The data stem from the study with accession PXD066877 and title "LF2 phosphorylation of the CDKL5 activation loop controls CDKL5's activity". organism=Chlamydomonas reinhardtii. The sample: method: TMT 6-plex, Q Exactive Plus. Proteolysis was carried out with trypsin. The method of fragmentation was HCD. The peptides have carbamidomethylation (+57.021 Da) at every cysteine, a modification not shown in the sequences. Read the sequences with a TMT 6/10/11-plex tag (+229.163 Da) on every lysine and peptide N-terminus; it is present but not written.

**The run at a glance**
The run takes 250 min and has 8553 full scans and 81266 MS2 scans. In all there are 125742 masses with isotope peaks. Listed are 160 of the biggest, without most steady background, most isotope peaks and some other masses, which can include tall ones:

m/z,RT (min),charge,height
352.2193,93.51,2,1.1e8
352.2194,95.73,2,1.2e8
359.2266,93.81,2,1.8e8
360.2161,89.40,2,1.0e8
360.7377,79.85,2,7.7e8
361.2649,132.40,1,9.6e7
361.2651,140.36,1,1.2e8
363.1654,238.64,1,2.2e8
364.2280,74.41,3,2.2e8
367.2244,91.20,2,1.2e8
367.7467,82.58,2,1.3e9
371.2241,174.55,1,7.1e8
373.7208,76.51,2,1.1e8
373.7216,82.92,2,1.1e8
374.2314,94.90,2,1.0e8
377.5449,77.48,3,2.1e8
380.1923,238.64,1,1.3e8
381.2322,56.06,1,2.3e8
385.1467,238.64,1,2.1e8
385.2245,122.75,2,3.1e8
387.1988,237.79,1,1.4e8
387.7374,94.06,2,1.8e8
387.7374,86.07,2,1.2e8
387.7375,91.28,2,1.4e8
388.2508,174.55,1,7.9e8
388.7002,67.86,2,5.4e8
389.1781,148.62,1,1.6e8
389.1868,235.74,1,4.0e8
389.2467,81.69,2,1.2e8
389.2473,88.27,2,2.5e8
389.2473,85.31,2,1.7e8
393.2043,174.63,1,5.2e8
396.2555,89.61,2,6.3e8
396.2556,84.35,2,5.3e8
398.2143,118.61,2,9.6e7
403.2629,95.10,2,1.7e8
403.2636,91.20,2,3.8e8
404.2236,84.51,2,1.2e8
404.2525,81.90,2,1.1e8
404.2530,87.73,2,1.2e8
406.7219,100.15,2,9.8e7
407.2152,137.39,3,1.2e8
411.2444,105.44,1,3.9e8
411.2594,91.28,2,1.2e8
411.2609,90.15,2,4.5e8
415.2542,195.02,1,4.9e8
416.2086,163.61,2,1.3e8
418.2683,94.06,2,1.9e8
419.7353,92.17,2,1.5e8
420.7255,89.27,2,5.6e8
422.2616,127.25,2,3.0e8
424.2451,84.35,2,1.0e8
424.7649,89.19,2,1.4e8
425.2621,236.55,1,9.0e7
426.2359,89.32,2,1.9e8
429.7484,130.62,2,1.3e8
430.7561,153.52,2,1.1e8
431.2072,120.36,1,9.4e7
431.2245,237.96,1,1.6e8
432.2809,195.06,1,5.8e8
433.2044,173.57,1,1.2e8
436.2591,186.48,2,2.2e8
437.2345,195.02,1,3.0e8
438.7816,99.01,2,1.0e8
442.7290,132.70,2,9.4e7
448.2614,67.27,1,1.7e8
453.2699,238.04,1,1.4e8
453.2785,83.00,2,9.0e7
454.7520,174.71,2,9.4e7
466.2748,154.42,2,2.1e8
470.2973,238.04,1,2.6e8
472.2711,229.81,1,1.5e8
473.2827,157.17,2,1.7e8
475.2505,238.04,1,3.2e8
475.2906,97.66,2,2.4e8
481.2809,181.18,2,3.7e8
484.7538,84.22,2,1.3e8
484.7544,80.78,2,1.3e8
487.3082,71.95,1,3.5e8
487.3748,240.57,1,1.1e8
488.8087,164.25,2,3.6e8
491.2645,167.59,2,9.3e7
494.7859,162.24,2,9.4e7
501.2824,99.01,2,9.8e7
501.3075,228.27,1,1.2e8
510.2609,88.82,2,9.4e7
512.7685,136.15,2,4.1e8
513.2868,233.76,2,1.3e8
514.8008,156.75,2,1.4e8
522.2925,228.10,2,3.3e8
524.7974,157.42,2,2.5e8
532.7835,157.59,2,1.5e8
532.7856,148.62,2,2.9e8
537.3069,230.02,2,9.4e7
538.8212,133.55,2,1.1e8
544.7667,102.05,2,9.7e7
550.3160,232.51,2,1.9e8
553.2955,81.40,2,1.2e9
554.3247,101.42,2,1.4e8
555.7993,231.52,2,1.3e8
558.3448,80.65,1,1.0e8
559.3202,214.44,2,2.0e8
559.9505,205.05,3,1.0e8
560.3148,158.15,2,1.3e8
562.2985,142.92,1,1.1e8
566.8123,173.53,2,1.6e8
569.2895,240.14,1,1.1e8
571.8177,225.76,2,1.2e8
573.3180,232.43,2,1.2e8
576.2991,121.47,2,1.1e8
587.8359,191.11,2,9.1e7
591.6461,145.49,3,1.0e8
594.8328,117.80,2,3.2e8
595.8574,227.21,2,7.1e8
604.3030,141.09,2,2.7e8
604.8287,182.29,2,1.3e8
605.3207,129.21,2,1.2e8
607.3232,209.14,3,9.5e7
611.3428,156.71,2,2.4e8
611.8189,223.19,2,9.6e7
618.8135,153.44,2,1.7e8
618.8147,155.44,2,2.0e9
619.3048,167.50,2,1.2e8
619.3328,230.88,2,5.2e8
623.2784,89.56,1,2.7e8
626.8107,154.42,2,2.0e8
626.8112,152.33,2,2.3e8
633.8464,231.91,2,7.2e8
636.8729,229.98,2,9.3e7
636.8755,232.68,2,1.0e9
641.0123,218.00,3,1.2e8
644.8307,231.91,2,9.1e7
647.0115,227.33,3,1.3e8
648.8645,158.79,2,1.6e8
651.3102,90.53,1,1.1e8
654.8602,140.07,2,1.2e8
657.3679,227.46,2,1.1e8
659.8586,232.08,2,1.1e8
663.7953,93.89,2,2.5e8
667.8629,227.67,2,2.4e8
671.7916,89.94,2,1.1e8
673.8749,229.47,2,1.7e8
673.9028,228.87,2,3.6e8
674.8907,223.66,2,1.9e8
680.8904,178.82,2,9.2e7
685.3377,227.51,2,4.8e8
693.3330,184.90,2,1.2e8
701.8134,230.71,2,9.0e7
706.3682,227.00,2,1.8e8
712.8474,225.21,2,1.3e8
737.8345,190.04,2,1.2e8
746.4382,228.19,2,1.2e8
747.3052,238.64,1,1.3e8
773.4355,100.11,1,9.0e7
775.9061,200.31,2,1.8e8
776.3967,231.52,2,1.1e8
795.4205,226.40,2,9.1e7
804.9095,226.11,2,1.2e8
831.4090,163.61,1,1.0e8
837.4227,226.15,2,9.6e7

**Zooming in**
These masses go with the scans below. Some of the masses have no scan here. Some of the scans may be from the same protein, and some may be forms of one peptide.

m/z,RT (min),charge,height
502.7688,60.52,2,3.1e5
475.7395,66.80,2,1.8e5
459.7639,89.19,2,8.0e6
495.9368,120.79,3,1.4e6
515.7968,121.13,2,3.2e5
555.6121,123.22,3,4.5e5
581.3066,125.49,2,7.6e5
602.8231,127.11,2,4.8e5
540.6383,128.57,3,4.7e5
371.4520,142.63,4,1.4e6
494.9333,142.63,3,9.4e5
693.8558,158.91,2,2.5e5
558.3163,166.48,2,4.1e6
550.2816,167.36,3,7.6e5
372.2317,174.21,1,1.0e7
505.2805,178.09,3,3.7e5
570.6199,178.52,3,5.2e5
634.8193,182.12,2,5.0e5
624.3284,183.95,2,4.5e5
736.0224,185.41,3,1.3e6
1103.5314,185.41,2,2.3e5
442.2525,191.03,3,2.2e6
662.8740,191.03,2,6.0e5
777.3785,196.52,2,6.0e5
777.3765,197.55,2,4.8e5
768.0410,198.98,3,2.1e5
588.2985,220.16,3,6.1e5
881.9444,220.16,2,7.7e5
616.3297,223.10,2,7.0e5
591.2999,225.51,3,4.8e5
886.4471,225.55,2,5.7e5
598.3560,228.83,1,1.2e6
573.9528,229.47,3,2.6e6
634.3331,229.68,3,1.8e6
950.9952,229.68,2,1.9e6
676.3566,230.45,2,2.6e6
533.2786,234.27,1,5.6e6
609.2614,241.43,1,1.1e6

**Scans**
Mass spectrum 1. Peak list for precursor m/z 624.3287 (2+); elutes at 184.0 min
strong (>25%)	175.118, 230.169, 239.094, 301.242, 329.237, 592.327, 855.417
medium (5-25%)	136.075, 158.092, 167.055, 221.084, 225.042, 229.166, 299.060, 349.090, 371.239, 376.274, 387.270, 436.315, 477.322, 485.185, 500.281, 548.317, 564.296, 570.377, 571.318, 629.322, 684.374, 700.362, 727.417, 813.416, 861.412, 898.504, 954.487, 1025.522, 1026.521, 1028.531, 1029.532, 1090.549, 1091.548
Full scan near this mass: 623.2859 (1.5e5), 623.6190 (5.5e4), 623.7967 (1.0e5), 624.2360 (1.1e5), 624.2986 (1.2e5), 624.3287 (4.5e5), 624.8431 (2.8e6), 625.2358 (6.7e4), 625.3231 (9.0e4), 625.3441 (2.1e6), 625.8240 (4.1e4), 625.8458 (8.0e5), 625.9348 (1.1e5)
Proposed peptide: VPEEEIM[+15.9949]R
Estimated confidence: secure, 98%
Lower-ranked matches: none found
Peak annotations:
y1-NH3: 158.092
y1: 175.118
tag ion: 230.169
a1: 301.242
b1: 329.237
y3-CH4SO: 371.239
internal PEEE: 485.185
y4-CH4SO: 500.281
precursor-CH4SO 2+: 592.327
y5-CH4SO: 629.322
b4: 684.374
b5: 813.416
y7-CH4SO: 855.417

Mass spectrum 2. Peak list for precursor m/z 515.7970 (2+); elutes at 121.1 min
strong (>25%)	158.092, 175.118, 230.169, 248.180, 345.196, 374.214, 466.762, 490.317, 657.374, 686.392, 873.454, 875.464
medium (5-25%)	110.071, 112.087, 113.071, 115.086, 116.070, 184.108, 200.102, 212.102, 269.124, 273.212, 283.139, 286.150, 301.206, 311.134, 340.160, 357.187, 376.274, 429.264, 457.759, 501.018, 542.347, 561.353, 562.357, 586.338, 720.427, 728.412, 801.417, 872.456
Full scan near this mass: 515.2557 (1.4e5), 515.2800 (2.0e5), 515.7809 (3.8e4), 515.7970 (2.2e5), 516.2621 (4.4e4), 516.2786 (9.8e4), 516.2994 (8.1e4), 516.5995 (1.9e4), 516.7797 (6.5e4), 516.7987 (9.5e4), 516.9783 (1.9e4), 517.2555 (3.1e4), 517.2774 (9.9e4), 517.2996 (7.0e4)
Proposed peptide: AQLDAQR
Estimated confidence: probable, 85%
Lower-ranked matches: DQLAAQR [outside chance, 5%]
Peak annotations (first sequence):
imm R-NH3: 112.087
y1-NH3: 158.092
y1: 175.118
tag ion: 230.169
a1: 273.212
y2-NH3: 286.150
b1: 301.206
y3-NH3: 357.187
y3: 374.214
b2: 429.264
b3: 542.347
b4: 657.374
b5: 728.412

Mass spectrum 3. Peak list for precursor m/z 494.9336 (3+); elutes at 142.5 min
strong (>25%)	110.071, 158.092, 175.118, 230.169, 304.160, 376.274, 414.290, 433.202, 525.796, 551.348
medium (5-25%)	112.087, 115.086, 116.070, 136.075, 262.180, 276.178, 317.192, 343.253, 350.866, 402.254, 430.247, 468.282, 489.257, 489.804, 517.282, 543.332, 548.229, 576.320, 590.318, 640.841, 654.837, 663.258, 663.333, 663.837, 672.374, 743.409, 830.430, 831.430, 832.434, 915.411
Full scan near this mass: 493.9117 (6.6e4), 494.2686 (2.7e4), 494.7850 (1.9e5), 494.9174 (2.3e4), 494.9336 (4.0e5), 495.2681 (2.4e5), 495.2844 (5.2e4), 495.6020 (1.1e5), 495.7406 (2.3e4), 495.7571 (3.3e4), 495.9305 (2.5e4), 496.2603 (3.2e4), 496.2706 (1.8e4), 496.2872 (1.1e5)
Proposed peptide: LAHLRDDEER
Estimated confidence: secure, 99%
Lower-ranked matches: none found
Peak annotations:
imm H: 110.071
imm R-NH3: 112.087
y1-NH3: 158.092
y1: 175.118
tag ion: 230.169
b3 2+: 276.178
y2: 304.160
b1: 343.253
b5-NH3 2+: 402.254
b2: 414.290
y3: 433.202
b6 2+: 468.282
precursor-NH3 3+: 489.257
b7-NH3 2+: 517.282
b7 2+: 525.796
y4: 548.229
b3: 551.348
b8 2+: 590.318
b9 2+: 654.837
y5: 663.258
y7-NH3: 915.411

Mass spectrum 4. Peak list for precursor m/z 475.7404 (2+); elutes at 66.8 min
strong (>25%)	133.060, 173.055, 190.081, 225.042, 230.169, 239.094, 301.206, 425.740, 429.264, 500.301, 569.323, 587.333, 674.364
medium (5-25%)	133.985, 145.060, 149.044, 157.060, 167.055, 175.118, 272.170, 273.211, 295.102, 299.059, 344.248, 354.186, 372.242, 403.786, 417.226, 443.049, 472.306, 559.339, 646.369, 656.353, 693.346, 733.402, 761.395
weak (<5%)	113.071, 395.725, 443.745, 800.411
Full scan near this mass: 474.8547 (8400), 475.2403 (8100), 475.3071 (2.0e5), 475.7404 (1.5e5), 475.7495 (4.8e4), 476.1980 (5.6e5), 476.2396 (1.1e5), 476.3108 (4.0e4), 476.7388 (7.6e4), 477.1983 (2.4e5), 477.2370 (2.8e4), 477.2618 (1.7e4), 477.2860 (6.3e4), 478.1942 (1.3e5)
Proposed peptide: AAGASSSGN
Estimated confidence: secure, 99%
Lower-ranked matches: none found
Peak annotations:
y1: 133.060
internal SG: 145.060
y2-NH3: 173.055
y2: 190.081
tag ion: 230.169
a1: 273.211
b1: 301.206
a2: 344.248
b2: 372.242
b3: 429.264
a4: 472.306
b4: 500.301
a5: 559.339
b5-H2O: 569.323
b5: 587.333
a6: 646.369
b6-H2O: 656.353
b6: 674.364
a7: 733.402
b7: 761.395
b8-H2O: 800.411

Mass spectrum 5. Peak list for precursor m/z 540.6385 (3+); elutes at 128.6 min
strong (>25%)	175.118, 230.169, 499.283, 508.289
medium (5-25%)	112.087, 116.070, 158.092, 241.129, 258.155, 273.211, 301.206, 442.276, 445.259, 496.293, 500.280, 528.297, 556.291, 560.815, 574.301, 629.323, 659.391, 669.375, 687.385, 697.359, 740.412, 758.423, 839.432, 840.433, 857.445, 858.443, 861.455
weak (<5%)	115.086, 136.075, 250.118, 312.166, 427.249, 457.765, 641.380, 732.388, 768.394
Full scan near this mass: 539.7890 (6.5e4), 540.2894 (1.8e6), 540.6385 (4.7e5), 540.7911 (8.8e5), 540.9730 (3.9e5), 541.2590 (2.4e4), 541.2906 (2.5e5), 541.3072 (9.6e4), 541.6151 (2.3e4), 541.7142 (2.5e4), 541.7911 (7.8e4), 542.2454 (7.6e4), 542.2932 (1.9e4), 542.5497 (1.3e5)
Proposed peptide: KSTTDEPVER
Estimated confidence: favoured, 65%
Lower-ranked matches: none found
Peak annotations:
imm R-NH3: 112.087
y1-NH3: 158.092
y1: 175.118
tag ion: 230.169
b5 2+: 496.293
y4: 500.280
b6 2+: 560.815
y5: 629.323

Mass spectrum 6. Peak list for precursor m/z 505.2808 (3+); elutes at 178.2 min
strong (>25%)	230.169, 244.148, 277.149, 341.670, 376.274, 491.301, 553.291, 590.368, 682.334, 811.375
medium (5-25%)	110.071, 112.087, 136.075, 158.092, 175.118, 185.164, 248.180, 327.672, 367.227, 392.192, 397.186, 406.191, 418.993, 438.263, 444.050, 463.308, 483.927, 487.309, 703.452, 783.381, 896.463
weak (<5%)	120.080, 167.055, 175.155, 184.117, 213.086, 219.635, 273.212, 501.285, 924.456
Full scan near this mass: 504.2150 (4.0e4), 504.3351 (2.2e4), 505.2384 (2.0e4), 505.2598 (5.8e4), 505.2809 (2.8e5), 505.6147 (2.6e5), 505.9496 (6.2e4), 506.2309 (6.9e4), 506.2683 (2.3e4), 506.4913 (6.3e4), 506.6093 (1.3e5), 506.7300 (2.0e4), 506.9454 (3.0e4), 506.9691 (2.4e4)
Proposed peptide: HADEELVDK
Estimated confidence: secure, 99%
Lower-ranked matches: none found
Peak annotations:
imm H: 110.071
b1 2+: 184.117
b2 2+: 219.635
tag ion: 230.169
b3 2+: 277.149
b4 2+: 341.670
b1: 367.227
y1: 376.274
b5-H2O 2+: 397.186
b5 2+: 406.191
b2: 438.263
y2: 491.301
b3: 553.291
y3: 590.368
b4: 682.334
y4: 703.452
a5: 783.381
b5: 811.375
a6: 896.463
b6: 924.456

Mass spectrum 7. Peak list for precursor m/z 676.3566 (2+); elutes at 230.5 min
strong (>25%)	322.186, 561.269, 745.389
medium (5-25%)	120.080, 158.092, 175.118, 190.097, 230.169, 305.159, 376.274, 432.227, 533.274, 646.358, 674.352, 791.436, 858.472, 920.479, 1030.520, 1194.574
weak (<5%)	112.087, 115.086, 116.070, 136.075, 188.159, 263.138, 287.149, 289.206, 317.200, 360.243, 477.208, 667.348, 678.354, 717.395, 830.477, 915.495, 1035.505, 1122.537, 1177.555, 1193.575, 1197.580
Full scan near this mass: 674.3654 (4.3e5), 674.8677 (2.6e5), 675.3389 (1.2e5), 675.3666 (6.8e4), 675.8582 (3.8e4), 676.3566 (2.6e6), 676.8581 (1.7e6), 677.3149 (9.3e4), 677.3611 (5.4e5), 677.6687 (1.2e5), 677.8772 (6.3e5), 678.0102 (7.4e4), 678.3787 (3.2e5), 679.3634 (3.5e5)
Proposed peptide: SDEIAIGDFR
Estimated confidence: secure, 99%
Lower-ranked matches: none found
Peak annotations:
imm R-NH3: 112.087
imm F: 120.080
y1-NH3: 158.092
y1: 175.118
tag ion: 230.169
a1: 289.206
y2-NH3: 305.159
b1: 317.200
y2: 322.186
b2: 432.227
y4-NH3: 477.208
a3: 533.274
b3: 561.269
a4: 646.358
precursor-H2O 2+: 667.348
b4: 674.352
y6: 678.354
a5: 717.395
b5: 745.389
y7: 791.436
a6: 830.477
b6: 858.472
b7: 915.495
y8: 920.479
b8: 1030.520
y9: 1035.505

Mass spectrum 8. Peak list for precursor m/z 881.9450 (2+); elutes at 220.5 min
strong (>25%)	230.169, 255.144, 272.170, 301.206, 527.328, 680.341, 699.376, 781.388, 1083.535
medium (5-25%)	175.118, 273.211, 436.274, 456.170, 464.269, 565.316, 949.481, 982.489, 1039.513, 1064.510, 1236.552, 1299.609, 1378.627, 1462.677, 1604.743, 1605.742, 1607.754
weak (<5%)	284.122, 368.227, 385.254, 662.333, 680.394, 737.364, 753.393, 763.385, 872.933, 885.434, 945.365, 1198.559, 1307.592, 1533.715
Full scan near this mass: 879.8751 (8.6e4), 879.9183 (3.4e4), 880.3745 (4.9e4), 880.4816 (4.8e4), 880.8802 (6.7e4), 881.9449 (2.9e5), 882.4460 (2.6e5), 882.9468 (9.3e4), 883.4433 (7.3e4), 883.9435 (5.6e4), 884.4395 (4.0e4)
Proposed peptide: AYTDTPADGDAALPR
Estimated confidence: secure, 99%
Lower-ranked matches: none found
Peak annotations:
y1: 175.118
tag ion: 230.169
y2-NH3: 255.144
y2: 272.170
a1: 273.211
internal PAD: 284.122
b1: 301.206
y3-NH3: 368.227
y3: 385.254
a2: 436.274
internal PADGD: 456.170
b2: 464.269
y5: 527.328
b3: 565.316
b4-H2O: 662.333
b4: 680.341
y7: 699.376
a5: 753.393
b5-H2O: 763.385
b5: 781.388
precursor-H2O 2+: 872.933
y9: 885.434
b7: 949.481
y10: 982.489
b8: 1064.510
y11: 1083.535
y12: 1198.559
b10: 1236.552
y13: 1299.609
b11: 1307.592
b12: 1378.627
y14: 1462.677

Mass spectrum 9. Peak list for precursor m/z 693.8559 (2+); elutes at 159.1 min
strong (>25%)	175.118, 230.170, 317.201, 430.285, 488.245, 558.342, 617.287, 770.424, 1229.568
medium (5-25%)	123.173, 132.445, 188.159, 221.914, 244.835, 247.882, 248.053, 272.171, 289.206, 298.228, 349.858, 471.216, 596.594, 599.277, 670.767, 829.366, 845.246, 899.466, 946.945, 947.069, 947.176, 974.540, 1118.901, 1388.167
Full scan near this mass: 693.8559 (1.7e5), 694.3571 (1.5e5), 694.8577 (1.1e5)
Proposed peptide: SLQPDEPTDR
Estimated confidence: probable, 90%
Lower-ranked matches: none found
Peak annotations:
y1: 175.118
tag ion: 230.170
a1: 289.206
b1: 317.201
b2: 430.285
y4-NH3: 471.216
y4: 488.245
b3: 558.342
y5-H2O: 599.277
y5: 617.287
b5: 770.424
y7: 829.366
b6: 899.466

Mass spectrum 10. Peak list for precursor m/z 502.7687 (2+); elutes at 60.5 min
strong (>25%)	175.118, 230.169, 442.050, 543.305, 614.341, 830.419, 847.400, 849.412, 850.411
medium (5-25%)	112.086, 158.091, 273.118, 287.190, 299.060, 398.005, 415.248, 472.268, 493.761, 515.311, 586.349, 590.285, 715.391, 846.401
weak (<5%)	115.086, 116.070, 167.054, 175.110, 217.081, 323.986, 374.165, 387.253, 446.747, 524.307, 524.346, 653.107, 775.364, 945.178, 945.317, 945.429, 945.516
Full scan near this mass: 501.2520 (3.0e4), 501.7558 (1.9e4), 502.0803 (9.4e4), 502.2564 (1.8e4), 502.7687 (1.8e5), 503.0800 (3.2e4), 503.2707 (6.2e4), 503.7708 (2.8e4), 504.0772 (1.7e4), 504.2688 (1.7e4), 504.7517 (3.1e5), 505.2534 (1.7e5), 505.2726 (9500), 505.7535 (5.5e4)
Proposed peptide: GQGAATDR
Estimated confidence: probable, 90%
Lower-ranked matches: none found
Peak annotations:
imm R-NH3: 112.086
y1-NH3: 158.091
y1: 175.118
internal TD: 217.081
tag ion: 230.169
y2-NH3: 273.118
b1: 287.190
y3-NH3: 374.165
a2: 387.253
b2: 415.248
b3: 472.268
precursor-H2O 2+: 493.761
a4: 515.311
b4: 543.305
a5: 586.349
y6: 590.285
b5: 614.341
b6: 715.391
b7: 830.419

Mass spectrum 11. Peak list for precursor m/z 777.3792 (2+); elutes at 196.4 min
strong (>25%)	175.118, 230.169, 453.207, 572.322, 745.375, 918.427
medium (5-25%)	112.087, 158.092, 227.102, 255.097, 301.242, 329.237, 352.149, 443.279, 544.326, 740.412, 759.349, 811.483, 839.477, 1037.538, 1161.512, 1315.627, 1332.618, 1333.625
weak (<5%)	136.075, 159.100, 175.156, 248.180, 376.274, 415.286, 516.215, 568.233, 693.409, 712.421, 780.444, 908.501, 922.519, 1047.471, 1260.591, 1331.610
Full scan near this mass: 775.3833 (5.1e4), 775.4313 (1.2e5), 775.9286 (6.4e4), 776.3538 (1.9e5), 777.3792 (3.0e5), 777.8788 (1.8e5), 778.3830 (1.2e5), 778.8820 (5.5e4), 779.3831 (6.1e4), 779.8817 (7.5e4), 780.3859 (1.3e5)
Proposed peptide: VNEPAVM[+15.9949]DYDR
Estimated confidence: probable, 90%
Lower-ranked matches: none found
Peak annotations:
imm R-NH3: 112.087
imm Y: 136.075
y1-NH3: 158.092
y1: 175.118
internal EP: 227.102
tag ion: 230.169
a1: 301.242
b1: 329.237
a2: 415.286
b2: 443.279
y3: 453.207
a3: 544.326
y4: 568.233
b3: 572.322
b5: 740.412
precursor-CH4SO 2+: 745.375
a6: 811.483
b6: 839.477
y8-CH4SO: 918.427
b7-CH4SO: 922.519
b8-CH4SO: 1037.538
y9-CH4SO: 1047.471
y10-CH4SO: 1161.512
b10-CH4SO: 1315.627

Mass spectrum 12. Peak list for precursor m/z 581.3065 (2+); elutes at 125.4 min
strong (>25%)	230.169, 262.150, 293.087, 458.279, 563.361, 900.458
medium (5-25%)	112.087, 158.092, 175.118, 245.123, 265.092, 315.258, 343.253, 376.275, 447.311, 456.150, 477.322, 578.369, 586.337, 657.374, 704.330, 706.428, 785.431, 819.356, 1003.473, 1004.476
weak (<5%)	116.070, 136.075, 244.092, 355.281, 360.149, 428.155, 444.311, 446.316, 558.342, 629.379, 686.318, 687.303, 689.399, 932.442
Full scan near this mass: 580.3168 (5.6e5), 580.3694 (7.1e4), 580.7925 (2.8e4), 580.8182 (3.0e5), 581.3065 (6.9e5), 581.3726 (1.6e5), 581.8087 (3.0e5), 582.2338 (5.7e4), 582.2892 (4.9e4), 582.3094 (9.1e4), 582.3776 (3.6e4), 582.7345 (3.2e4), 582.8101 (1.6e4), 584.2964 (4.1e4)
Proposed peptide: LDQAQDSR
Estimated confidence: secure, 99%
Lower-ranked matches: none found
Peak annotations:
imm R-NH3: 112.087
y1-NH3: 158.092
y1: 175.118
tag ion: 230.169
internal DQ: 244.092
y2-NH3: 245.123
y2: 262.150
a1: 315.258
b1: 343.253
y3-NH3: 360.149
b2: 458.279
a3: 558.342
b3: 586.337
a4: 629.379
b4: 657.374
y6-H2O: 686.318
y6-NH3: 687.303
y6: 704.330
b5: 785.431
y7: 819.356
b6: 900.458

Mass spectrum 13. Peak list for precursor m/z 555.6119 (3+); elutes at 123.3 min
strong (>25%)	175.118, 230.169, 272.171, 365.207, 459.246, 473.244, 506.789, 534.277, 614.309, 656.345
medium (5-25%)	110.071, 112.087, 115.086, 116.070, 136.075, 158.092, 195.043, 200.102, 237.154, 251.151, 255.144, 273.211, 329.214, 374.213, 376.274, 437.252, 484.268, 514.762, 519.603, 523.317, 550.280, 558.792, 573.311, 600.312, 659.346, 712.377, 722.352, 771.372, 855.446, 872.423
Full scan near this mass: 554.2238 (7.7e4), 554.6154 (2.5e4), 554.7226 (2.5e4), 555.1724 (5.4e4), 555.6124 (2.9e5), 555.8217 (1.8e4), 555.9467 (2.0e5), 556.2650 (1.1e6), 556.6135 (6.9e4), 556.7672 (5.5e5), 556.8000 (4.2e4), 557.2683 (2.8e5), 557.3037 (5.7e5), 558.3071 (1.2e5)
Proposed peptide: DRLDTDM[+15.9949]AQAQR
Estimated confidence: secure, 98%
Lower-ranked matches: none found
Peak annotations:
imm R-NH3: 112.087
y1-NH3: 158.092
y1: 175.118
tag ion: 230.169
b2 2+: 251.151
b4 2+: 365.207
y3: 374.213
b6 2+: 473.244
b2-NH3: 484.268
precursor-CH4SO 3+: 534.277
y5: 573.311
y6-CH4SO: 656.345
b4-NH3: 712.377
y7-CH4SO: 771.372
y8-CH4SO: 872.423

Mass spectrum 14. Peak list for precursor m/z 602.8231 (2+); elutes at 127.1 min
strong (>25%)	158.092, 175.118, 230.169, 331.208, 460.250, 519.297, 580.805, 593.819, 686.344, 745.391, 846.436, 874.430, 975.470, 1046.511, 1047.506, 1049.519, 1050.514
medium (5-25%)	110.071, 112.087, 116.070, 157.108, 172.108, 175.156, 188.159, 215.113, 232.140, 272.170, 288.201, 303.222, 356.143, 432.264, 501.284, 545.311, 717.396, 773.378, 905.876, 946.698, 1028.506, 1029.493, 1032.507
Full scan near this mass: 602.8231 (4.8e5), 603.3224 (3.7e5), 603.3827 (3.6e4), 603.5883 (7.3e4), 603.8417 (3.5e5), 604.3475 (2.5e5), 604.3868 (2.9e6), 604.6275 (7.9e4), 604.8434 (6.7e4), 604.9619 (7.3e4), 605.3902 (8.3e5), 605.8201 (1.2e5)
Proposed peptide: TTSPEEVGR
Estimated confidence: secure, 99%
Lower-ranked matches: none found
Peak annotations:
imm R-NH3: 112.087
y1-H2O: 157.108
y1-NH3: 158.092
y1: 175.118
y2-NH3: 215.113
tag ion: 230.169
y2: 232.140
a1: 303.222
y3: 331.208
internal PEE: 356.143
b2: 432.264
y4: 460.250
b3-H2O: 501.284
b3: 519.297
precursor-H2O 2+: 593.819
y6: 686.344
a5: 717.396
b5: 745.391
y7: 773.378
a6: 846.436
b6: 874.430

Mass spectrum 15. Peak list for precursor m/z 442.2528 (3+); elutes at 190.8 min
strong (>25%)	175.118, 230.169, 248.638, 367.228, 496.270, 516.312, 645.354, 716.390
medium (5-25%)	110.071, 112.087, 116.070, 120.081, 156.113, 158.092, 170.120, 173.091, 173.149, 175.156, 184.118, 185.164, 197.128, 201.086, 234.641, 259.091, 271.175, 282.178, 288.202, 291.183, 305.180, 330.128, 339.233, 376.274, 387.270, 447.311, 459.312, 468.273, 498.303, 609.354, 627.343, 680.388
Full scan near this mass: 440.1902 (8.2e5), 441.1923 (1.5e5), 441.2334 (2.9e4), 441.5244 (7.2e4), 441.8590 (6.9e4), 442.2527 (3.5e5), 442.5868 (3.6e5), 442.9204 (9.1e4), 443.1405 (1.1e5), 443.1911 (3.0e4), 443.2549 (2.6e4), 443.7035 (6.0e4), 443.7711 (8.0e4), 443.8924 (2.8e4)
Proposed peptide: HELAEEVIR
Estimated confidence: secure, 99%
Lower-ranked matches: none found
Peak annotations:
imm H: 110.071
imm R-NH3: 112.087
y1-NH3: 158.092
internal AE-CO: 173.091
y1: 175.118
b1 2+: 184.118
internal AE: 201.086
tag ion: 230.169
b2 2+: 248.638
internal EE: 259.091
y2-NH3: 271.175
y2: 288.202
b3 2+: 305.180
internal AEE: 330.128
a1: 339.233
b1: 367.228
y3: 387.270
a2: 468.273
b2: 496.270
y4-H2O: 498.303
y4: 516.312
b3: 609.354
y5-H2O: 627.343
y5: 645.354
b4: 680.388
y6: 716.390

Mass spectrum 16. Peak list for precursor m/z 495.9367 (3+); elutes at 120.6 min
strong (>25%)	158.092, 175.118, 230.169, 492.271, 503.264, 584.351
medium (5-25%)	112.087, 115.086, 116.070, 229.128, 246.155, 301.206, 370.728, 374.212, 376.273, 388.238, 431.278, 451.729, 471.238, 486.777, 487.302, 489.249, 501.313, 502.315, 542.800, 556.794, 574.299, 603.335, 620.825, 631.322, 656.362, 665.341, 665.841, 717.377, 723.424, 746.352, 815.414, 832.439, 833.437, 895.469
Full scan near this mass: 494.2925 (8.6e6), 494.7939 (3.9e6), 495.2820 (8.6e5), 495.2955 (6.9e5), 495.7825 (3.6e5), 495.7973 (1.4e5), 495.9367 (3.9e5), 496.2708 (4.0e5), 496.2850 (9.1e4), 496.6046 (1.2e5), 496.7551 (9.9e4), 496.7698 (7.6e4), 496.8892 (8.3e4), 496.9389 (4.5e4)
Proposed peptide: ASDAGDRPLQAR
Estimated confidence: secure, 99%
Lower-ranked matches: none found
Peak annotations:
imm R-NH3: 112.087
y1-NH3: 158.092
y1: 175.118
y2-NH3: 229.128
tag ion: 230.169
y2: 246.155
b1: 301.206
y6 2+: 370.728
y3: 374.212
b2: 388.238
b7 2+: 451.729
y4: 487.302
y9 2+: 492.271
b3: 503.264
b9 2+: 556.794
b4: 574.299
y5: 584.351
b10 2+: 620.825
b5: 631.322
y6-NH3: 723.424
b6: 746.352
y8-NH3: 895.469

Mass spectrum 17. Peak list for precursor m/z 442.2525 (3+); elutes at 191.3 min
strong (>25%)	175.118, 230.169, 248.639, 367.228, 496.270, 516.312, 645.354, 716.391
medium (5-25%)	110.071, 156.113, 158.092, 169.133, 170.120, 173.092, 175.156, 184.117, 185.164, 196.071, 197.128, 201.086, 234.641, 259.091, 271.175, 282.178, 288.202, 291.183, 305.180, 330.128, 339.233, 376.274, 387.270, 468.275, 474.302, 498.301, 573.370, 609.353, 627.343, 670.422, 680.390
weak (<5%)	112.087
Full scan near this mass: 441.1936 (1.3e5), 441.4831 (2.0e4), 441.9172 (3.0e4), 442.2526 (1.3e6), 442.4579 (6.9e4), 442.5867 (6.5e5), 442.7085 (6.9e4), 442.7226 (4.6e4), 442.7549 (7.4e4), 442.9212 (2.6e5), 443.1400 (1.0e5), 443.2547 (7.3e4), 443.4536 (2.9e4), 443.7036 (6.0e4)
The same precursor as scan 15. Shared peaks include that scan's b3 2+, b4, y1, y2, y3, y4, y5 and y6.
Proposed peptide: HELAEEVIR
Estimated confidence: secure, 99%
Lower-ranked matches: none found
Peak annotations:
imm H: 110.071
imm R-NH3: 112.087
y1-NH3: 158.092
internal AE-CO: 173.092
y1: 175.118
b1 2+: 184.117
internal AE: 201.086
tag ion: 230.169
b2 2+: 248.639
internal EE: 259.091
y2-NH3: 271.175
y2: 288.202
b3 2+: 305.180
internal AEE: 330.128
a1: 339.233
b1: 367.228
y3: 387.270
a2: 468.275
b2: 496.270
y4-H2O: 498.301
y4: 516.312
b3: 609.353
y5-H2O: 627.343
y5: 645.354
b4: 680.390
y6: 716.391

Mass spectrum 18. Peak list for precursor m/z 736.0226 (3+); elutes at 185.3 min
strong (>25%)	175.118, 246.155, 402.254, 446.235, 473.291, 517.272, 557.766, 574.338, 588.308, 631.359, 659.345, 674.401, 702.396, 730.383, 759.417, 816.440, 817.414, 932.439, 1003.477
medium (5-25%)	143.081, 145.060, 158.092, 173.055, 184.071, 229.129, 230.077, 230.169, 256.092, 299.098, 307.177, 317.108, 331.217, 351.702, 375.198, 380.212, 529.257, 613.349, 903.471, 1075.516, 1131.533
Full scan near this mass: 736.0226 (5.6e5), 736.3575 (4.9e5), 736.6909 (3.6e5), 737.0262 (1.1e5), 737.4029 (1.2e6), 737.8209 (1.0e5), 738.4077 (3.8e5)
Proposed peptide: TAATGAGGSGDGAADSAAAAAEAR
Estimated confidence: secure, 99%
Lower-ranked matches: none found
Peak annotations:
internal AA: 143.081
internal GS: 145.060
y1-NH3: 158.092
internal GD: 173.055
y1: 175.118
y2-NH3: 229.129
internal GDG: 230.077
tag ion: 230.169
y2: 246.155
internal GSGD: 317.108
b1: 331.217
y3: 375.198
b2: 402.254
y4: 446.235
b3: 473.291
y5: 517.272
b4: 574.338
y6: 588.308
b5-H2O: 613.349
b5: 631.359
y7: 659.345
a6: 674.401
b6: 702.396
y8: 730.383
b7: 759.417
b8: 816.440
y9: 817.414
b9: 903.471
y10: 932.439
y11: 1003.477
b11: 1075.516
y13: 1131.533

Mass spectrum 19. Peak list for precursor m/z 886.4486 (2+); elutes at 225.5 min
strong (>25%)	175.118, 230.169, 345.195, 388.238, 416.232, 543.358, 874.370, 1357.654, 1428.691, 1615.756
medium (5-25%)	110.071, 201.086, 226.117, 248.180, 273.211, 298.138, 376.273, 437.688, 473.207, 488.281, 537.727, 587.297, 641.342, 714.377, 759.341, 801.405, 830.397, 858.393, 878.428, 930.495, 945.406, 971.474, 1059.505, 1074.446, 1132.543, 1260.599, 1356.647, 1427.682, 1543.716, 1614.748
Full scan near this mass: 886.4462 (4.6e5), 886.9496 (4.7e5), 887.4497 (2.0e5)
Proposed peptide: DAPQGCISPEALER
Estimated confidence: secure, 99%
Lower-ranked matches: none found
Peak annotations:
y1: 175.118
tag ion: 230.169
internal PEA: 298.138
b1: 345.195
a2: 388.238
b2: 416.232
y4: 488.281
b4: 641.342
y6: 714.377
y7: 801.405
a6: 830.397
b6: 858.393
b7: 971.474
y12: 1356.647
y13: 1427.682

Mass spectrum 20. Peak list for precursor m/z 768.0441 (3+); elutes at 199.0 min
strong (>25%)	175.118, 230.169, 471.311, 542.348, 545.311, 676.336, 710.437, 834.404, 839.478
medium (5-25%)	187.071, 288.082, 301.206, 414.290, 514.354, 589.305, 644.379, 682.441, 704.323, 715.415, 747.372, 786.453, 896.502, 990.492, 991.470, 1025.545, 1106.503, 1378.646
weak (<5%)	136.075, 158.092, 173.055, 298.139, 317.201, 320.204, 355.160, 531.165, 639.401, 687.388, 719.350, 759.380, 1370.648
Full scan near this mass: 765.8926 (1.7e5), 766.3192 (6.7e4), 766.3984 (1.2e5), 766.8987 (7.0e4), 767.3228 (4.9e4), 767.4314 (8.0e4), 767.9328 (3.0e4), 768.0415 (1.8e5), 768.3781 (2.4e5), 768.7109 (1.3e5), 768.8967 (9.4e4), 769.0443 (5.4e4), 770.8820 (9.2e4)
Proposed peptide: ALGAPAEGEGDDGVSASGGSAAAR
Estimated confidence: secure, 99%
Lower-ranked matches: none found
Peak annotations:
y1-NH3: 158.092
internal GD: 173.055
y1: 175.118
internal EG: 187.071
tag ion: 230.169
internal GDD: 288.082
internal PAE: 298.139
b1: 301.206
internal PAEG: 355.160
b2: 414.290
b3: 471.311
a4: 514.354
b4: 542.348
y7: 589.305
b5: 639.401
y8: 676.336
a6: 682.441
b6: 710.437
y9: 747.372
y10: 834.404
b7: 839.478
b8: 896.502
y12: 990.492
b9: 1025.545

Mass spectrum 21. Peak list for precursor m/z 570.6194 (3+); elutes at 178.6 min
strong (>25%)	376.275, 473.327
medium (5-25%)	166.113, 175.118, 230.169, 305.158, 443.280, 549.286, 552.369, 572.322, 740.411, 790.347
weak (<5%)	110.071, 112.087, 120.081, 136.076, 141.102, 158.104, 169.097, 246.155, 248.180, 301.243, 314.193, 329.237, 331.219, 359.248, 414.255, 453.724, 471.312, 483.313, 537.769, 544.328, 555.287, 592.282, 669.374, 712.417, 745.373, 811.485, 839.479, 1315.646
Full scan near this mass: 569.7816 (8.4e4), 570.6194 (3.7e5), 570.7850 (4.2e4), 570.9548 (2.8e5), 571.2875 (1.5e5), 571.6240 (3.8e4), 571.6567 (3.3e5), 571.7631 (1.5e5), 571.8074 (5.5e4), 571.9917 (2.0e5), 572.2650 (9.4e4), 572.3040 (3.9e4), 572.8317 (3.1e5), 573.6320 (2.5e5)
Relative to scan 11, the neutral mass is about 156.09 Da heavier. Shared peaks include that scan's b1, b2, b3, b5, b6 and y1.
Proposed peptide: VNEPAVM[+15.9949]DYDRR
Estimated confidence: secure, 99%
Lower-ranked matches: none found
Peak annotations:
imm R-NH3: 112.087
imm Y: 136.076
y2 2+: 166.113
y1: 175.118
tag ion: 230.169
a1: 301.243
y4 2+: 305.158
y2-NH3: 314.193
b1: 329.237
y2: 331.219
b2: 443.280
a3: 544.328
precursor-CH4SO 3+: 549.286
b3: 572.322
y4-NH3: 592.282
b4: 669.374
a5: 712.417
b5: 740.411
a6: 811.485
b6: 839.479

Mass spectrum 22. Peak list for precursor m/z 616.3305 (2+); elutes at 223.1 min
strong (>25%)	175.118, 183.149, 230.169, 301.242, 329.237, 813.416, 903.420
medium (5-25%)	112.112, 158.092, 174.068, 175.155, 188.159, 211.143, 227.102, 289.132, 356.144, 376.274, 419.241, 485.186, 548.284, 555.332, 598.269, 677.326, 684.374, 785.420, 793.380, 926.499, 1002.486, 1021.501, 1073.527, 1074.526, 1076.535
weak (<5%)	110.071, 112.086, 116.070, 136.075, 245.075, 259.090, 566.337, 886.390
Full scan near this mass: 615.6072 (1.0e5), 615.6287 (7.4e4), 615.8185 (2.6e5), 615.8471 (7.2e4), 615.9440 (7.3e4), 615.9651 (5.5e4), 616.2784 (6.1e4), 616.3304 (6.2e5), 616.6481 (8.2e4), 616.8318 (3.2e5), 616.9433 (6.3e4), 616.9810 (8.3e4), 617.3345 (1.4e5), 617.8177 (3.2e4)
Compared with scan 1, this peptide measures about 16.00 Da lighter. Shared peaks include scan 1's b1, b4, b5 and y1.
Proposed peptide: VPEEEIMR
Estimated confidence: secure, 99%
Lower-ranked matches: none found
Peak annotations:
imm R-NH3: 112.086
y1-NH3: 158.092
y1: 175.118
internal PE: 227.102
tag ion: 230.169
internal EE: 259.090
y2-NH3: 289.132
a1: 301.242
b1: 329.237
internal PEE: 356.144
y3: 419.241
internal PEEE: 485.186
y4: 548.284
b3: 555.332
internal PEEEI: 598.269
y5: 677.326
b4: 684.374
a5: 785.420
b5: 813.416
y7-NH3: 886.390
y7: 903.420
b6: 926.499

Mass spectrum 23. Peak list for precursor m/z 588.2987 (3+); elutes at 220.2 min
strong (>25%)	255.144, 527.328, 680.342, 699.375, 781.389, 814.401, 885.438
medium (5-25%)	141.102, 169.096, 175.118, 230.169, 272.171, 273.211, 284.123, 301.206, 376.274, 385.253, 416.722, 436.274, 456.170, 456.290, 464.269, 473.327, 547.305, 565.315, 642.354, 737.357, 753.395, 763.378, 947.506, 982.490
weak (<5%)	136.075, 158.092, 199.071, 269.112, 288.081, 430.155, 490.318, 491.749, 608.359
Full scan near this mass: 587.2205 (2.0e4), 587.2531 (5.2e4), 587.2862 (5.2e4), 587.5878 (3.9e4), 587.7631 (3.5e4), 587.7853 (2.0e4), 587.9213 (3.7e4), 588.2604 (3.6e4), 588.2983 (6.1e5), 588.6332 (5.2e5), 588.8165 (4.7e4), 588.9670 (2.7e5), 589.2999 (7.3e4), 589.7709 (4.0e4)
Same neutral mass as scan 8, in a different charge state and at about the same time. Recurring here: that scan's b5, y1, y2, y3, y5, y7, y9 and y10.
Proposed peptide: AYTDTPADGDAALPR
Estimated confidence: secure, 99%
Lower-ranked matches: none found
Peak annotations:
imm Y: 136.075
internal PA-CO: 141.102
y1-NH3: 158.092
internal PA: 169.096
y1: 175.118
tag ion: 230.169
y2-NH3: 255.144
y2: 272.171
a1: 273.211
internal PAD: 284.123
internal DGD: 288.081
b1: 301.206
y3: 385.253
a2: 436.274
internal PADGD: 456.170
y4: 456.290
b2: 464.269
y10 2+: 491.749
y5: 527.328
b3-H2O: 547.305
b3: 565.315
y6: 642.354
b4: 680.342
y7: 699.375
a5: 753.395
b5-H2O: 763.378
b5: 781.389
y8: 814.401
y9: 885.438
y10: 982.490

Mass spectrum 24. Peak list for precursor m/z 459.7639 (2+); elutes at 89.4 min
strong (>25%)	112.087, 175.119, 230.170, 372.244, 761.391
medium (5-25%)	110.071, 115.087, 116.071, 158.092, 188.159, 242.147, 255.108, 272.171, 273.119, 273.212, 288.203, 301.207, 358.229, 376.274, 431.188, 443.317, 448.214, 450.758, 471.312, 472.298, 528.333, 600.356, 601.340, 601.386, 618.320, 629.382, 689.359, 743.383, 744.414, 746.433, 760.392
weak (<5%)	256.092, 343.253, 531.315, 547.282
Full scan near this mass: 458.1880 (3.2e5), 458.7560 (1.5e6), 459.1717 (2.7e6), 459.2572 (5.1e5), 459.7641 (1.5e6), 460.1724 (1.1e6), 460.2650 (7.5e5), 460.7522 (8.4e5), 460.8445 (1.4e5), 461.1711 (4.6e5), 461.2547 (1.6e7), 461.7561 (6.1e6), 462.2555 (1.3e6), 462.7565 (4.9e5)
Proposed peptide: AAVGTDR
Estimated confidence: probable, 90%
Lower-ranked matches: none found
Peak annotations:
imm R-NH3: 112.087
y1-NH3: 158.092
y1: 175.119
tag ion: 230.170
y2-NH3: 273.119
a1: 273.212
b1: 301.207
b2: 372.244
y4-NH3: 431.188
a3: 443.317
y4: 448.214
precursor-H2O 2+: 450.758
b3: 471.312
b4: 528.333
y5: 547.282
a5: 601.386
y6: 618.320
b5: 629.382
b6: 744.414

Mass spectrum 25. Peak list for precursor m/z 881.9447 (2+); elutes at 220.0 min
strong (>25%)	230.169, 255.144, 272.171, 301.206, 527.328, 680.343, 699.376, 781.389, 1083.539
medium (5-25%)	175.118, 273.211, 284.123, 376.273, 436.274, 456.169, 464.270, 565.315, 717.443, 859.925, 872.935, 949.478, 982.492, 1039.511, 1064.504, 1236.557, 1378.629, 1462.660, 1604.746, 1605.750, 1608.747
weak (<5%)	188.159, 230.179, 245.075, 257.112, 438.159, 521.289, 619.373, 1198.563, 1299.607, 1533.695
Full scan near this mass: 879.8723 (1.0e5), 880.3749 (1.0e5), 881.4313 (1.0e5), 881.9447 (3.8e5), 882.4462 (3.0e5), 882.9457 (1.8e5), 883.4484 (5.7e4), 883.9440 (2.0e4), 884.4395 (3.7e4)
Same neutral mass as scan 23, at another charge and at about the same time. Shared peaks include scan 23's b3, b4, b5, y1, y2, y5, y7 and y10.
Proposed peptide: AYTDTPADGDAALPR
Estimated confidence: secure, 99%
Lower-ranked matches: none found
Peak annotations:
y1: 175.118
tag ion: 230.169
y2-NH3: 255.144
y2: 272.171
a1: 273.211
internal PAD: 284.123
b1: 301.206
a2: 436.274
internal PADGD: 456.169
b2: 464.270
y5: 527.328
b3: 565.315
b4: 680.343
y7: 699.376
b5: 781.389
precursor-H2O 2+: 872.935
b7: 949.478
y10: 982.492
b8: 1064.504
y11: 1083.539
y12: 1198.563
b10: 1236.557
y13: 1299.607
b12: 1378.629

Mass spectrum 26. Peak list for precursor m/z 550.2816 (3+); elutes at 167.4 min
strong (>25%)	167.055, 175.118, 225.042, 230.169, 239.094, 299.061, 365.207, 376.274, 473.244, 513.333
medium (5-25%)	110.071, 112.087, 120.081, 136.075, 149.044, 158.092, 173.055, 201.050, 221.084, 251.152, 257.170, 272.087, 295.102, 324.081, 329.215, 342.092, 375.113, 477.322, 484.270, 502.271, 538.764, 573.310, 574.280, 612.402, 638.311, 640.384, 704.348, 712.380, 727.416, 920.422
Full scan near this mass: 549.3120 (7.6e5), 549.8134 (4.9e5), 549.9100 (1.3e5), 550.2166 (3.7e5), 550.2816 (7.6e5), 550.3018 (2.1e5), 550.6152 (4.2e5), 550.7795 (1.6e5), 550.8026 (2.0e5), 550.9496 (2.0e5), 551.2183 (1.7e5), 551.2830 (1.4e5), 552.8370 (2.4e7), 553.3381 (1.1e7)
Compared with scan 13, the neutral mass is about 15.99 Da lighter. The peaks in common include that scan's b2 2+, b4 2+, b6 2+, y1 and y5.
Proposed peptide: DRLDTDMAQAQR
Estimated confidence: secure, 99%
Lower-ranked matches: none found
Peak annotations:
imm R-NH3: 112.087
y1-NH3: 158.092
y1: 175.118
tag ion: 230.169
b2 2+: 251.152
b4 2+: 365.207
b6 2+: 473.244
b2-NH3: 484.270
y4: 502.271
b7 2+: 538.764
y5: 573.310
b8 2+: 574.280
b9 2+: 638.311
y6: 704.348
b4-NH3: 712.380
y8: 920.422

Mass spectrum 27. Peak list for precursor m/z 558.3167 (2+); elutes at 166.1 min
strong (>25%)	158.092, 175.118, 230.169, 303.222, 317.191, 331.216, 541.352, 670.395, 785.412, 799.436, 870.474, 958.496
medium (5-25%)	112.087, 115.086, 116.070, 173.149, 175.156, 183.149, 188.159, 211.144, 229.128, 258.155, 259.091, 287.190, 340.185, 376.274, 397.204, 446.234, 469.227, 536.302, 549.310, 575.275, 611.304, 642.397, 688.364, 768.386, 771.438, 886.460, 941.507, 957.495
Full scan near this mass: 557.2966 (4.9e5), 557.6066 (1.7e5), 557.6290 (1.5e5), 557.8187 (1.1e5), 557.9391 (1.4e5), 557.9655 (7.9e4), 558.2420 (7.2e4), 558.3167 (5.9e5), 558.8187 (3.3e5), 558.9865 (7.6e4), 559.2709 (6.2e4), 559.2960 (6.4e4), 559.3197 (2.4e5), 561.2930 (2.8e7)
Proposed peptide: TPLEEAAR
Estimated confidence: secure, 99%
Lower-ranked matches: none found
Peak annotations:
imm R-NH3: 112.087
y1-NH3: 158.092
y1: 175.118
internal PL-CO: 183.149
internal PL: 211.144
y2-NH3: 229.128
tag ion: 230.169
internal EE: 259.091
a1: 303.222
y3: 317.191
b1: 331.216
internal PLE: 340.185
y4: 446.234
internal PLEE: 469.227
b3: 541.352
precursor-H2O 2+: 549.310
y5: 575.275
internal PLEEAA: 611.304
a4: 642.397
b4: 670.395
y6: 688.364
y7-NH3: 768.386
a5: 771.438
y7: 785.412
b5: 799.436
b6: 870.474
b7: 941.507

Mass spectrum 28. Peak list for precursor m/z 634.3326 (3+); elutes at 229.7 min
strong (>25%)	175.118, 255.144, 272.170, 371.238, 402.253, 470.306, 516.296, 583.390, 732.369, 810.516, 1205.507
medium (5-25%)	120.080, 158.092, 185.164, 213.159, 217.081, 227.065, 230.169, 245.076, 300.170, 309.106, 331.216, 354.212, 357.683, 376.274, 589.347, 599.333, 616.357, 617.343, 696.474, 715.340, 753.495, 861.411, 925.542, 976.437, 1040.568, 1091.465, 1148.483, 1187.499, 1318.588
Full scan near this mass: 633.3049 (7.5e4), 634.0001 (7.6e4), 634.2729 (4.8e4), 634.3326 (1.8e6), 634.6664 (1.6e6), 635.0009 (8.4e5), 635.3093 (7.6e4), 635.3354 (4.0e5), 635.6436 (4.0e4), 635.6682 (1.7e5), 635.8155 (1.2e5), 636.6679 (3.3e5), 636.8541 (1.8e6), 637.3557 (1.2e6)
Proposed peptide: TANTDEDDGGLLVVPR
Estimated confidence: secure, 99%
Lower-ranked matches: none found
Peak annotations:
y1-NH3: 158.092
y1: 175.118
internal LV-CO: 185.164
internal LV: 213.159
internal TD: 217.081
internal DE-H2O: 227.065
tag ion: 230.169
internal DE: 245.076
y2-NH3: 255.144
y2: 272.170
b1: 331.216
y3-NH3: 354.212
y3: 371.238
b2: 402.253
y4: 470.306
b3: 516.296
y5: 583.390
a4: 589.347
b4-H2O: 599.333
b4: 617.343
y6: 696.474
b5-NH3: 715.340
b5: 732.369
y7: 753.495
y8: 810.516
b6: 861.411
y9: 925.542
b7: 976.437
y10: 1040.568
b8: 1091.465
b9: 1148.483
b10-H2O: 1187.499
b10: 1205.507
b11: 1318.588

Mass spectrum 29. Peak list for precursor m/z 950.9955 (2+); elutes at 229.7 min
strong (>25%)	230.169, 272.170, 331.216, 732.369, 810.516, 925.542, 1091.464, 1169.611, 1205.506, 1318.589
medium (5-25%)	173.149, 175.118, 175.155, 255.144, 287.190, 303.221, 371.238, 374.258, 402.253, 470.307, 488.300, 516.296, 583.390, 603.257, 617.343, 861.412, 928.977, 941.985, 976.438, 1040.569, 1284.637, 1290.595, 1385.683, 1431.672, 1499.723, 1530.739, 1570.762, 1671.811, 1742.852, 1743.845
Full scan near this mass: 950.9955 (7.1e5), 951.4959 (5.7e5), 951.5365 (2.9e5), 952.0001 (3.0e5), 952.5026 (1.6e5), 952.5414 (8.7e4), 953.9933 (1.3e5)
Same neutral mass as scan 28, at another charge and at about the same time. The peaks in common include scan 28's y1, y2, y3, y4, y5, y8, y9 and y10.
Proposed peptide: TANTDEDDGGLLVVPR
Estimated confidence: secure, 99%
Lower-ranked matches: none found
Peak annotations:
y1: 175.118
tag ion: 230.169
y2-NH3: 255.144
y2: 272.170
a1: 303.221
b1: 331.216
y3: 371.238
a2: 374.258
b2: 402.253
y4: 470.307
a3: 488.300
b3: 516.296
y5: 583.390
b4: 617.343
b5: 732.369
y8: 810.516
b6: 861.412
y9: 925.542
precursor-H2O 2+: 941.985
b7: 976.438
y10: 1040.569
b8: 1091.464
y11: 1169.611
b10: 1205.506
y12: 1284.637
a11: 1290.595
b11: 1318.589
y13: 1385.683
b12: 1431.672
y14: 1499.723
b13: 1530.739
y15: 1570.762

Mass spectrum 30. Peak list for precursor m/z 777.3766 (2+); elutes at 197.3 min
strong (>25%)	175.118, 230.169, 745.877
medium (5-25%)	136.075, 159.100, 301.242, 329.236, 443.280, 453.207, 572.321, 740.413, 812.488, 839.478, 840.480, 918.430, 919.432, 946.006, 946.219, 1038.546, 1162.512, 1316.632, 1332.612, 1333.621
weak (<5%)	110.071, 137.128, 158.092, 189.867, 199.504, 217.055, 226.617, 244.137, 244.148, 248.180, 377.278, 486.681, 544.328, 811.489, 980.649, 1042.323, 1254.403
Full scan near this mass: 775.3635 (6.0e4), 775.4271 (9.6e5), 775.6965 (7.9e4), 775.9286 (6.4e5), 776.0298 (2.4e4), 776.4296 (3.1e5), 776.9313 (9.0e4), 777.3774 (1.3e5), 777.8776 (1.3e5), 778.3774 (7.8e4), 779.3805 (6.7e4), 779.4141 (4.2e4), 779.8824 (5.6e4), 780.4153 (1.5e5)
Same precursor as scan 11. Shared peaks include scan 11's b1, b2, b3, b5, b6, y1 and y3.
Proposed peptide: VNEPAVM[+15.9949]DYDR
Estimated confidence: probable, 85%
Lower-ranked matches: none found
Peak annotations:
imm Y: 136.075
y1-NH3: 158.092
y1: 175.118
tag ion: 230.169
a1: 301.242
b1: 329.236
b2: 443.280
y3: 453.207
a3: 544.328
b3: 572.321
b5: 740.413
a6: 811.489
b6: 839.478
y8-CH4SO: 918.430

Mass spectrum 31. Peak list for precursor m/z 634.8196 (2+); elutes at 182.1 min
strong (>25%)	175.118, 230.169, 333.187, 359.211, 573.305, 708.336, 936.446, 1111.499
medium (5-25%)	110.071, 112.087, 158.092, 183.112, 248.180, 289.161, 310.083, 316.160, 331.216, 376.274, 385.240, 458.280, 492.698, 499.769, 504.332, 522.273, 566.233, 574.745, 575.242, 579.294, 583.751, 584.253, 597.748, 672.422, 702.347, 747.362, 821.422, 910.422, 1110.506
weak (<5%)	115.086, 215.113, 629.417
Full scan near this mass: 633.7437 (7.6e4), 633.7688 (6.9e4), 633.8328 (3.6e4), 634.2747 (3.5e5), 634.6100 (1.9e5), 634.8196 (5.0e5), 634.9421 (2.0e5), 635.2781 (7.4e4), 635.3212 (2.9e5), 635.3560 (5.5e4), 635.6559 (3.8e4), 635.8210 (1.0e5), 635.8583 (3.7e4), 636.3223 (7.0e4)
Proposed peptide: EYGELDTGR
Estimated confidence: probable, 95%
Lower-ranked matches: none found
Peak annotations:
imm R-NH3: 112.087
y1-NH3: 158.092
y1: 175.118
y2-NH3: 215.113
tag ion: 230.169
y3-NH3: 316.160
a1: 331.216
y3: 333.187
b1: 359.211
b2: 522.273
b3: 579.294
b4: 708.336
y7: 747.362
b5: 821.422
y8: 910.422
b6: 936.446

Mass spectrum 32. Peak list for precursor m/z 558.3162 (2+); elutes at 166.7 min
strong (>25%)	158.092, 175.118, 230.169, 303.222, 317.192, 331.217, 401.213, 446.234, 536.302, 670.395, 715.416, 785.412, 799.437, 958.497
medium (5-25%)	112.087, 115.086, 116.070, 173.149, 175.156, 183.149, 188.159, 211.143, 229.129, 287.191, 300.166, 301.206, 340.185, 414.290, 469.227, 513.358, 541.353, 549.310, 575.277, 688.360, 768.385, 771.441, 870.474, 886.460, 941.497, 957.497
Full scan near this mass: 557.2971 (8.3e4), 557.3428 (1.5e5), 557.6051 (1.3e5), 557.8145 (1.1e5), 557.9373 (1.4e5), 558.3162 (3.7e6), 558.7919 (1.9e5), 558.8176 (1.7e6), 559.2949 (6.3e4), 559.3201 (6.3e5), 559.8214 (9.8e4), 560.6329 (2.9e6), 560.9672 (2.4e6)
Same precursor as scan 27. Shared peaks include that scan's b5, b6, y1, y3, y4, y5, y6 and y7.
Proposed peptide: TPLEEAAR
Estimated confidence: secure, 99%
Lower-ranked matches: none found
Peak annotations:
imm R-NH3: 112.087
y1-NH3: 158.092
y1: 175.118
internal PL-CO: 183.149
internal PL: 211.143
y2-NH3: 229.129
tag ion: 230.169
y3-NH3: 300.166
a1: 303.222
y3: 317.192
b1: 331.217
internal PLE: 340.185
y4: 446.234
internal PLEE: 469.227
a3: 513.358
b3: 541.353
precursor-H2O 2+: 549.310
y5: 575.277
b4: 670.395
y6: 688.360
y7-NH3: 768.385
a5: 771.441
y7: 785.412
b5: 799.437
b6: 870.474

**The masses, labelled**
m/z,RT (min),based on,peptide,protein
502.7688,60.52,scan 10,GQGAATDR,AAA+ ATPase domain-containing protein (A0A2K3DQQ4)
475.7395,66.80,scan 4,AAGASSSGN,AAA+ ATPase domain-containing protein (A0A2K3DQQ4)
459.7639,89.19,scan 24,AAVGTDR,AAA+ ATPase domain-containing protein (A0A2K3DQQ4)
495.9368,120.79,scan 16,ASDAGDRPLQAR,AAA+ ATPase domain-containing protein (A0A2K3DQQ4)
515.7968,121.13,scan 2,AQLDAQR,-
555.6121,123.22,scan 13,DRLDTDM[+15.9949]AQAQR,AAA+ ATPase domain-containing protein (A0A2K3DQQ4)
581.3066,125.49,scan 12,LDQAQDSR,AAA+ ATPase domain-containing protein (A0A2K3DQQ4)
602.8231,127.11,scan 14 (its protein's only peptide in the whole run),TTSPEEVGR,Aminoglycoside phosphotransferase domain-containing protein (A0A2K3DK39) (rests on one peptide)
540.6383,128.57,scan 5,KSTTDEPVER (uncertain),"AAA+ ATPase domain-containing protein (A0A2K3DQQ4), if the peptide is right"
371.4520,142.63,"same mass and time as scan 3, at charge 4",LAHLRDDEER,AAA+ ATPase domain-containing protein (A0A2K3DQQ4)
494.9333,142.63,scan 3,LAHLRDDEER,AAA+ ATPase domain-containing protein (A0A2K3DQQ4)
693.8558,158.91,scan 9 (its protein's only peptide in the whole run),SLQPDEPTDR,Uncharacterized protein (A0A2K3D4A5) (rests on one peptide)
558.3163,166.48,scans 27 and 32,TPLEEAAR,Protein kinase domain-containing protein (A0A2K3DWW9)
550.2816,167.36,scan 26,DRLDTDMAQAQR,AAA+ ATPase domain-containing protein (A0A2K3DQQ4)
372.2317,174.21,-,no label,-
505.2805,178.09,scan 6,HADEELVDK,AAA+ ATPase domain-containing protein (A0A2K3DQQ4)
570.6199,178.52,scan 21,VNEPAVM[+15.9949]DYDRR,Protein kinase domain-containing protein (A0A2K3DWW9)
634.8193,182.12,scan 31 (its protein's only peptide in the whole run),EYGELDTGR,Uncharacterized protein (A0A2K3DPS3) (rests on one peptide)
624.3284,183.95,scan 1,VPEEEIM[+15.9949]R,EF-hand domain-containing protein (A0A2K3DQ23)
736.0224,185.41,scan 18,TAATGAGGSGDGAADSAAAAAEAR,AAA+ ATPase domain-containing protein (A0A2K3DQQ4)
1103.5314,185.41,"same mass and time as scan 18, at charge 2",TAATGAGGSGDGAADSAAAAAEAR,AAA+ ATPase domain-containing protein (A0A2K3DQQ4)
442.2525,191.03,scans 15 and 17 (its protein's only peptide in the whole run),HELAEEVIR,Pyrroline-5-carboxylate reductase catalytic N-terminal domain-containing protein (A8IUR7) (rests on one peptide)
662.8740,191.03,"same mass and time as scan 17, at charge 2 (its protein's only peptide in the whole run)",HELAEEVIR,Pyrroline-5-carboxylate reductase catalytic N-terminal domain-containing protein (A8IUR7) (rests on one peptide)
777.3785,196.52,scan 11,VNEPAVM[+15.9949]DYDR,Protein kinase domain-containing protein (A0A2K3DWW9)
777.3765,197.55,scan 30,VNEPAVM[+15.9949]DYDR,Protein kinase domain-containing protein (A0A2K3DWW9)
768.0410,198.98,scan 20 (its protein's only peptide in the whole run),ALGAPAEGEGDDGVSASGGSAAAR,Cyclic nucleotide-binding domain-containing protein (A0A2K3DB39) (rests on one peptide)
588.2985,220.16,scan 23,AYTDTPADGDAALPR,AAA+ ATPase domain-containing protein (A0A2K3DQQ4)
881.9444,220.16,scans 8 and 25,AYTDTPADGDAALPR,AAA+ ATPase domain-containing protein (A0A2K3DQQ4)
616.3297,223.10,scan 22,VPEEEIMR,EF-hand domain-containing protein (A0A2K3DQ23)
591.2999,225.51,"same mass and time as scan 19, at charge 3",DAPQGCISPEALER,EF-hand domain-containing protein (A0A2K3DQ23)
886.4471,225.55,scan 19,DAPQGCISPEALER,EF-hand domain-containing protein (A0A2K3DQ23)
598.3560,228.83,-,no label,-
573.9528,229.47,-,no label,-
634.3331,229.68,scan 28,TANTDEDDGGLLVVPR,AAA+ ATPase domain-containing protein (A0A2K3DQQ4)
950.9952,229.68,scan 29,TANTDEDDGGLLVVPR,AAA+ ATPase domain-containing protein (A0A2K3DQQ4)
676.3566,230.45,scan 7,SDEIAIGDFR,Protein kinase domain-containing protein (A0A2K3DWW9)
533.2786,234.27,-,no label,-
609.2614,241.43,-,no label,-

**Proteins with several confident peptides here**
- Scans 1, 19 and 22: 2 peptides of EF-hand domain-containing protein (CHLRE_06g287100v5, A0A2K3DQ23). These scans cover residues 78-91 and 101-108 of its 133 residues.
- Scans 3, 4, 6, 8, 10, 12, 13, 16, 18, 23, 24, 25, 26, 28 and 29: 11 peptides of AAA+ ATPase domain-containing protein (CHLRE_06g297850v5, A0A2K3DQQ4). These scans cover residues 750-773, 875-890, 1632-1641, 1670-1678, 2917-2931, 2957-2968, 4264-4283, 5320-5327, 5331-5337 and 6142-6150 of its 6150 residues. Scan 5 may belong here too.
- Scans 7, 11, 21, 27, 30 and 32: 4 peptides of Protein kinase domain-containing protein (CHLRE_03g168150v5, A0A2K3DWW9). These scans cover residues 53-64, 98-105 and 195-204 of its 466 residues.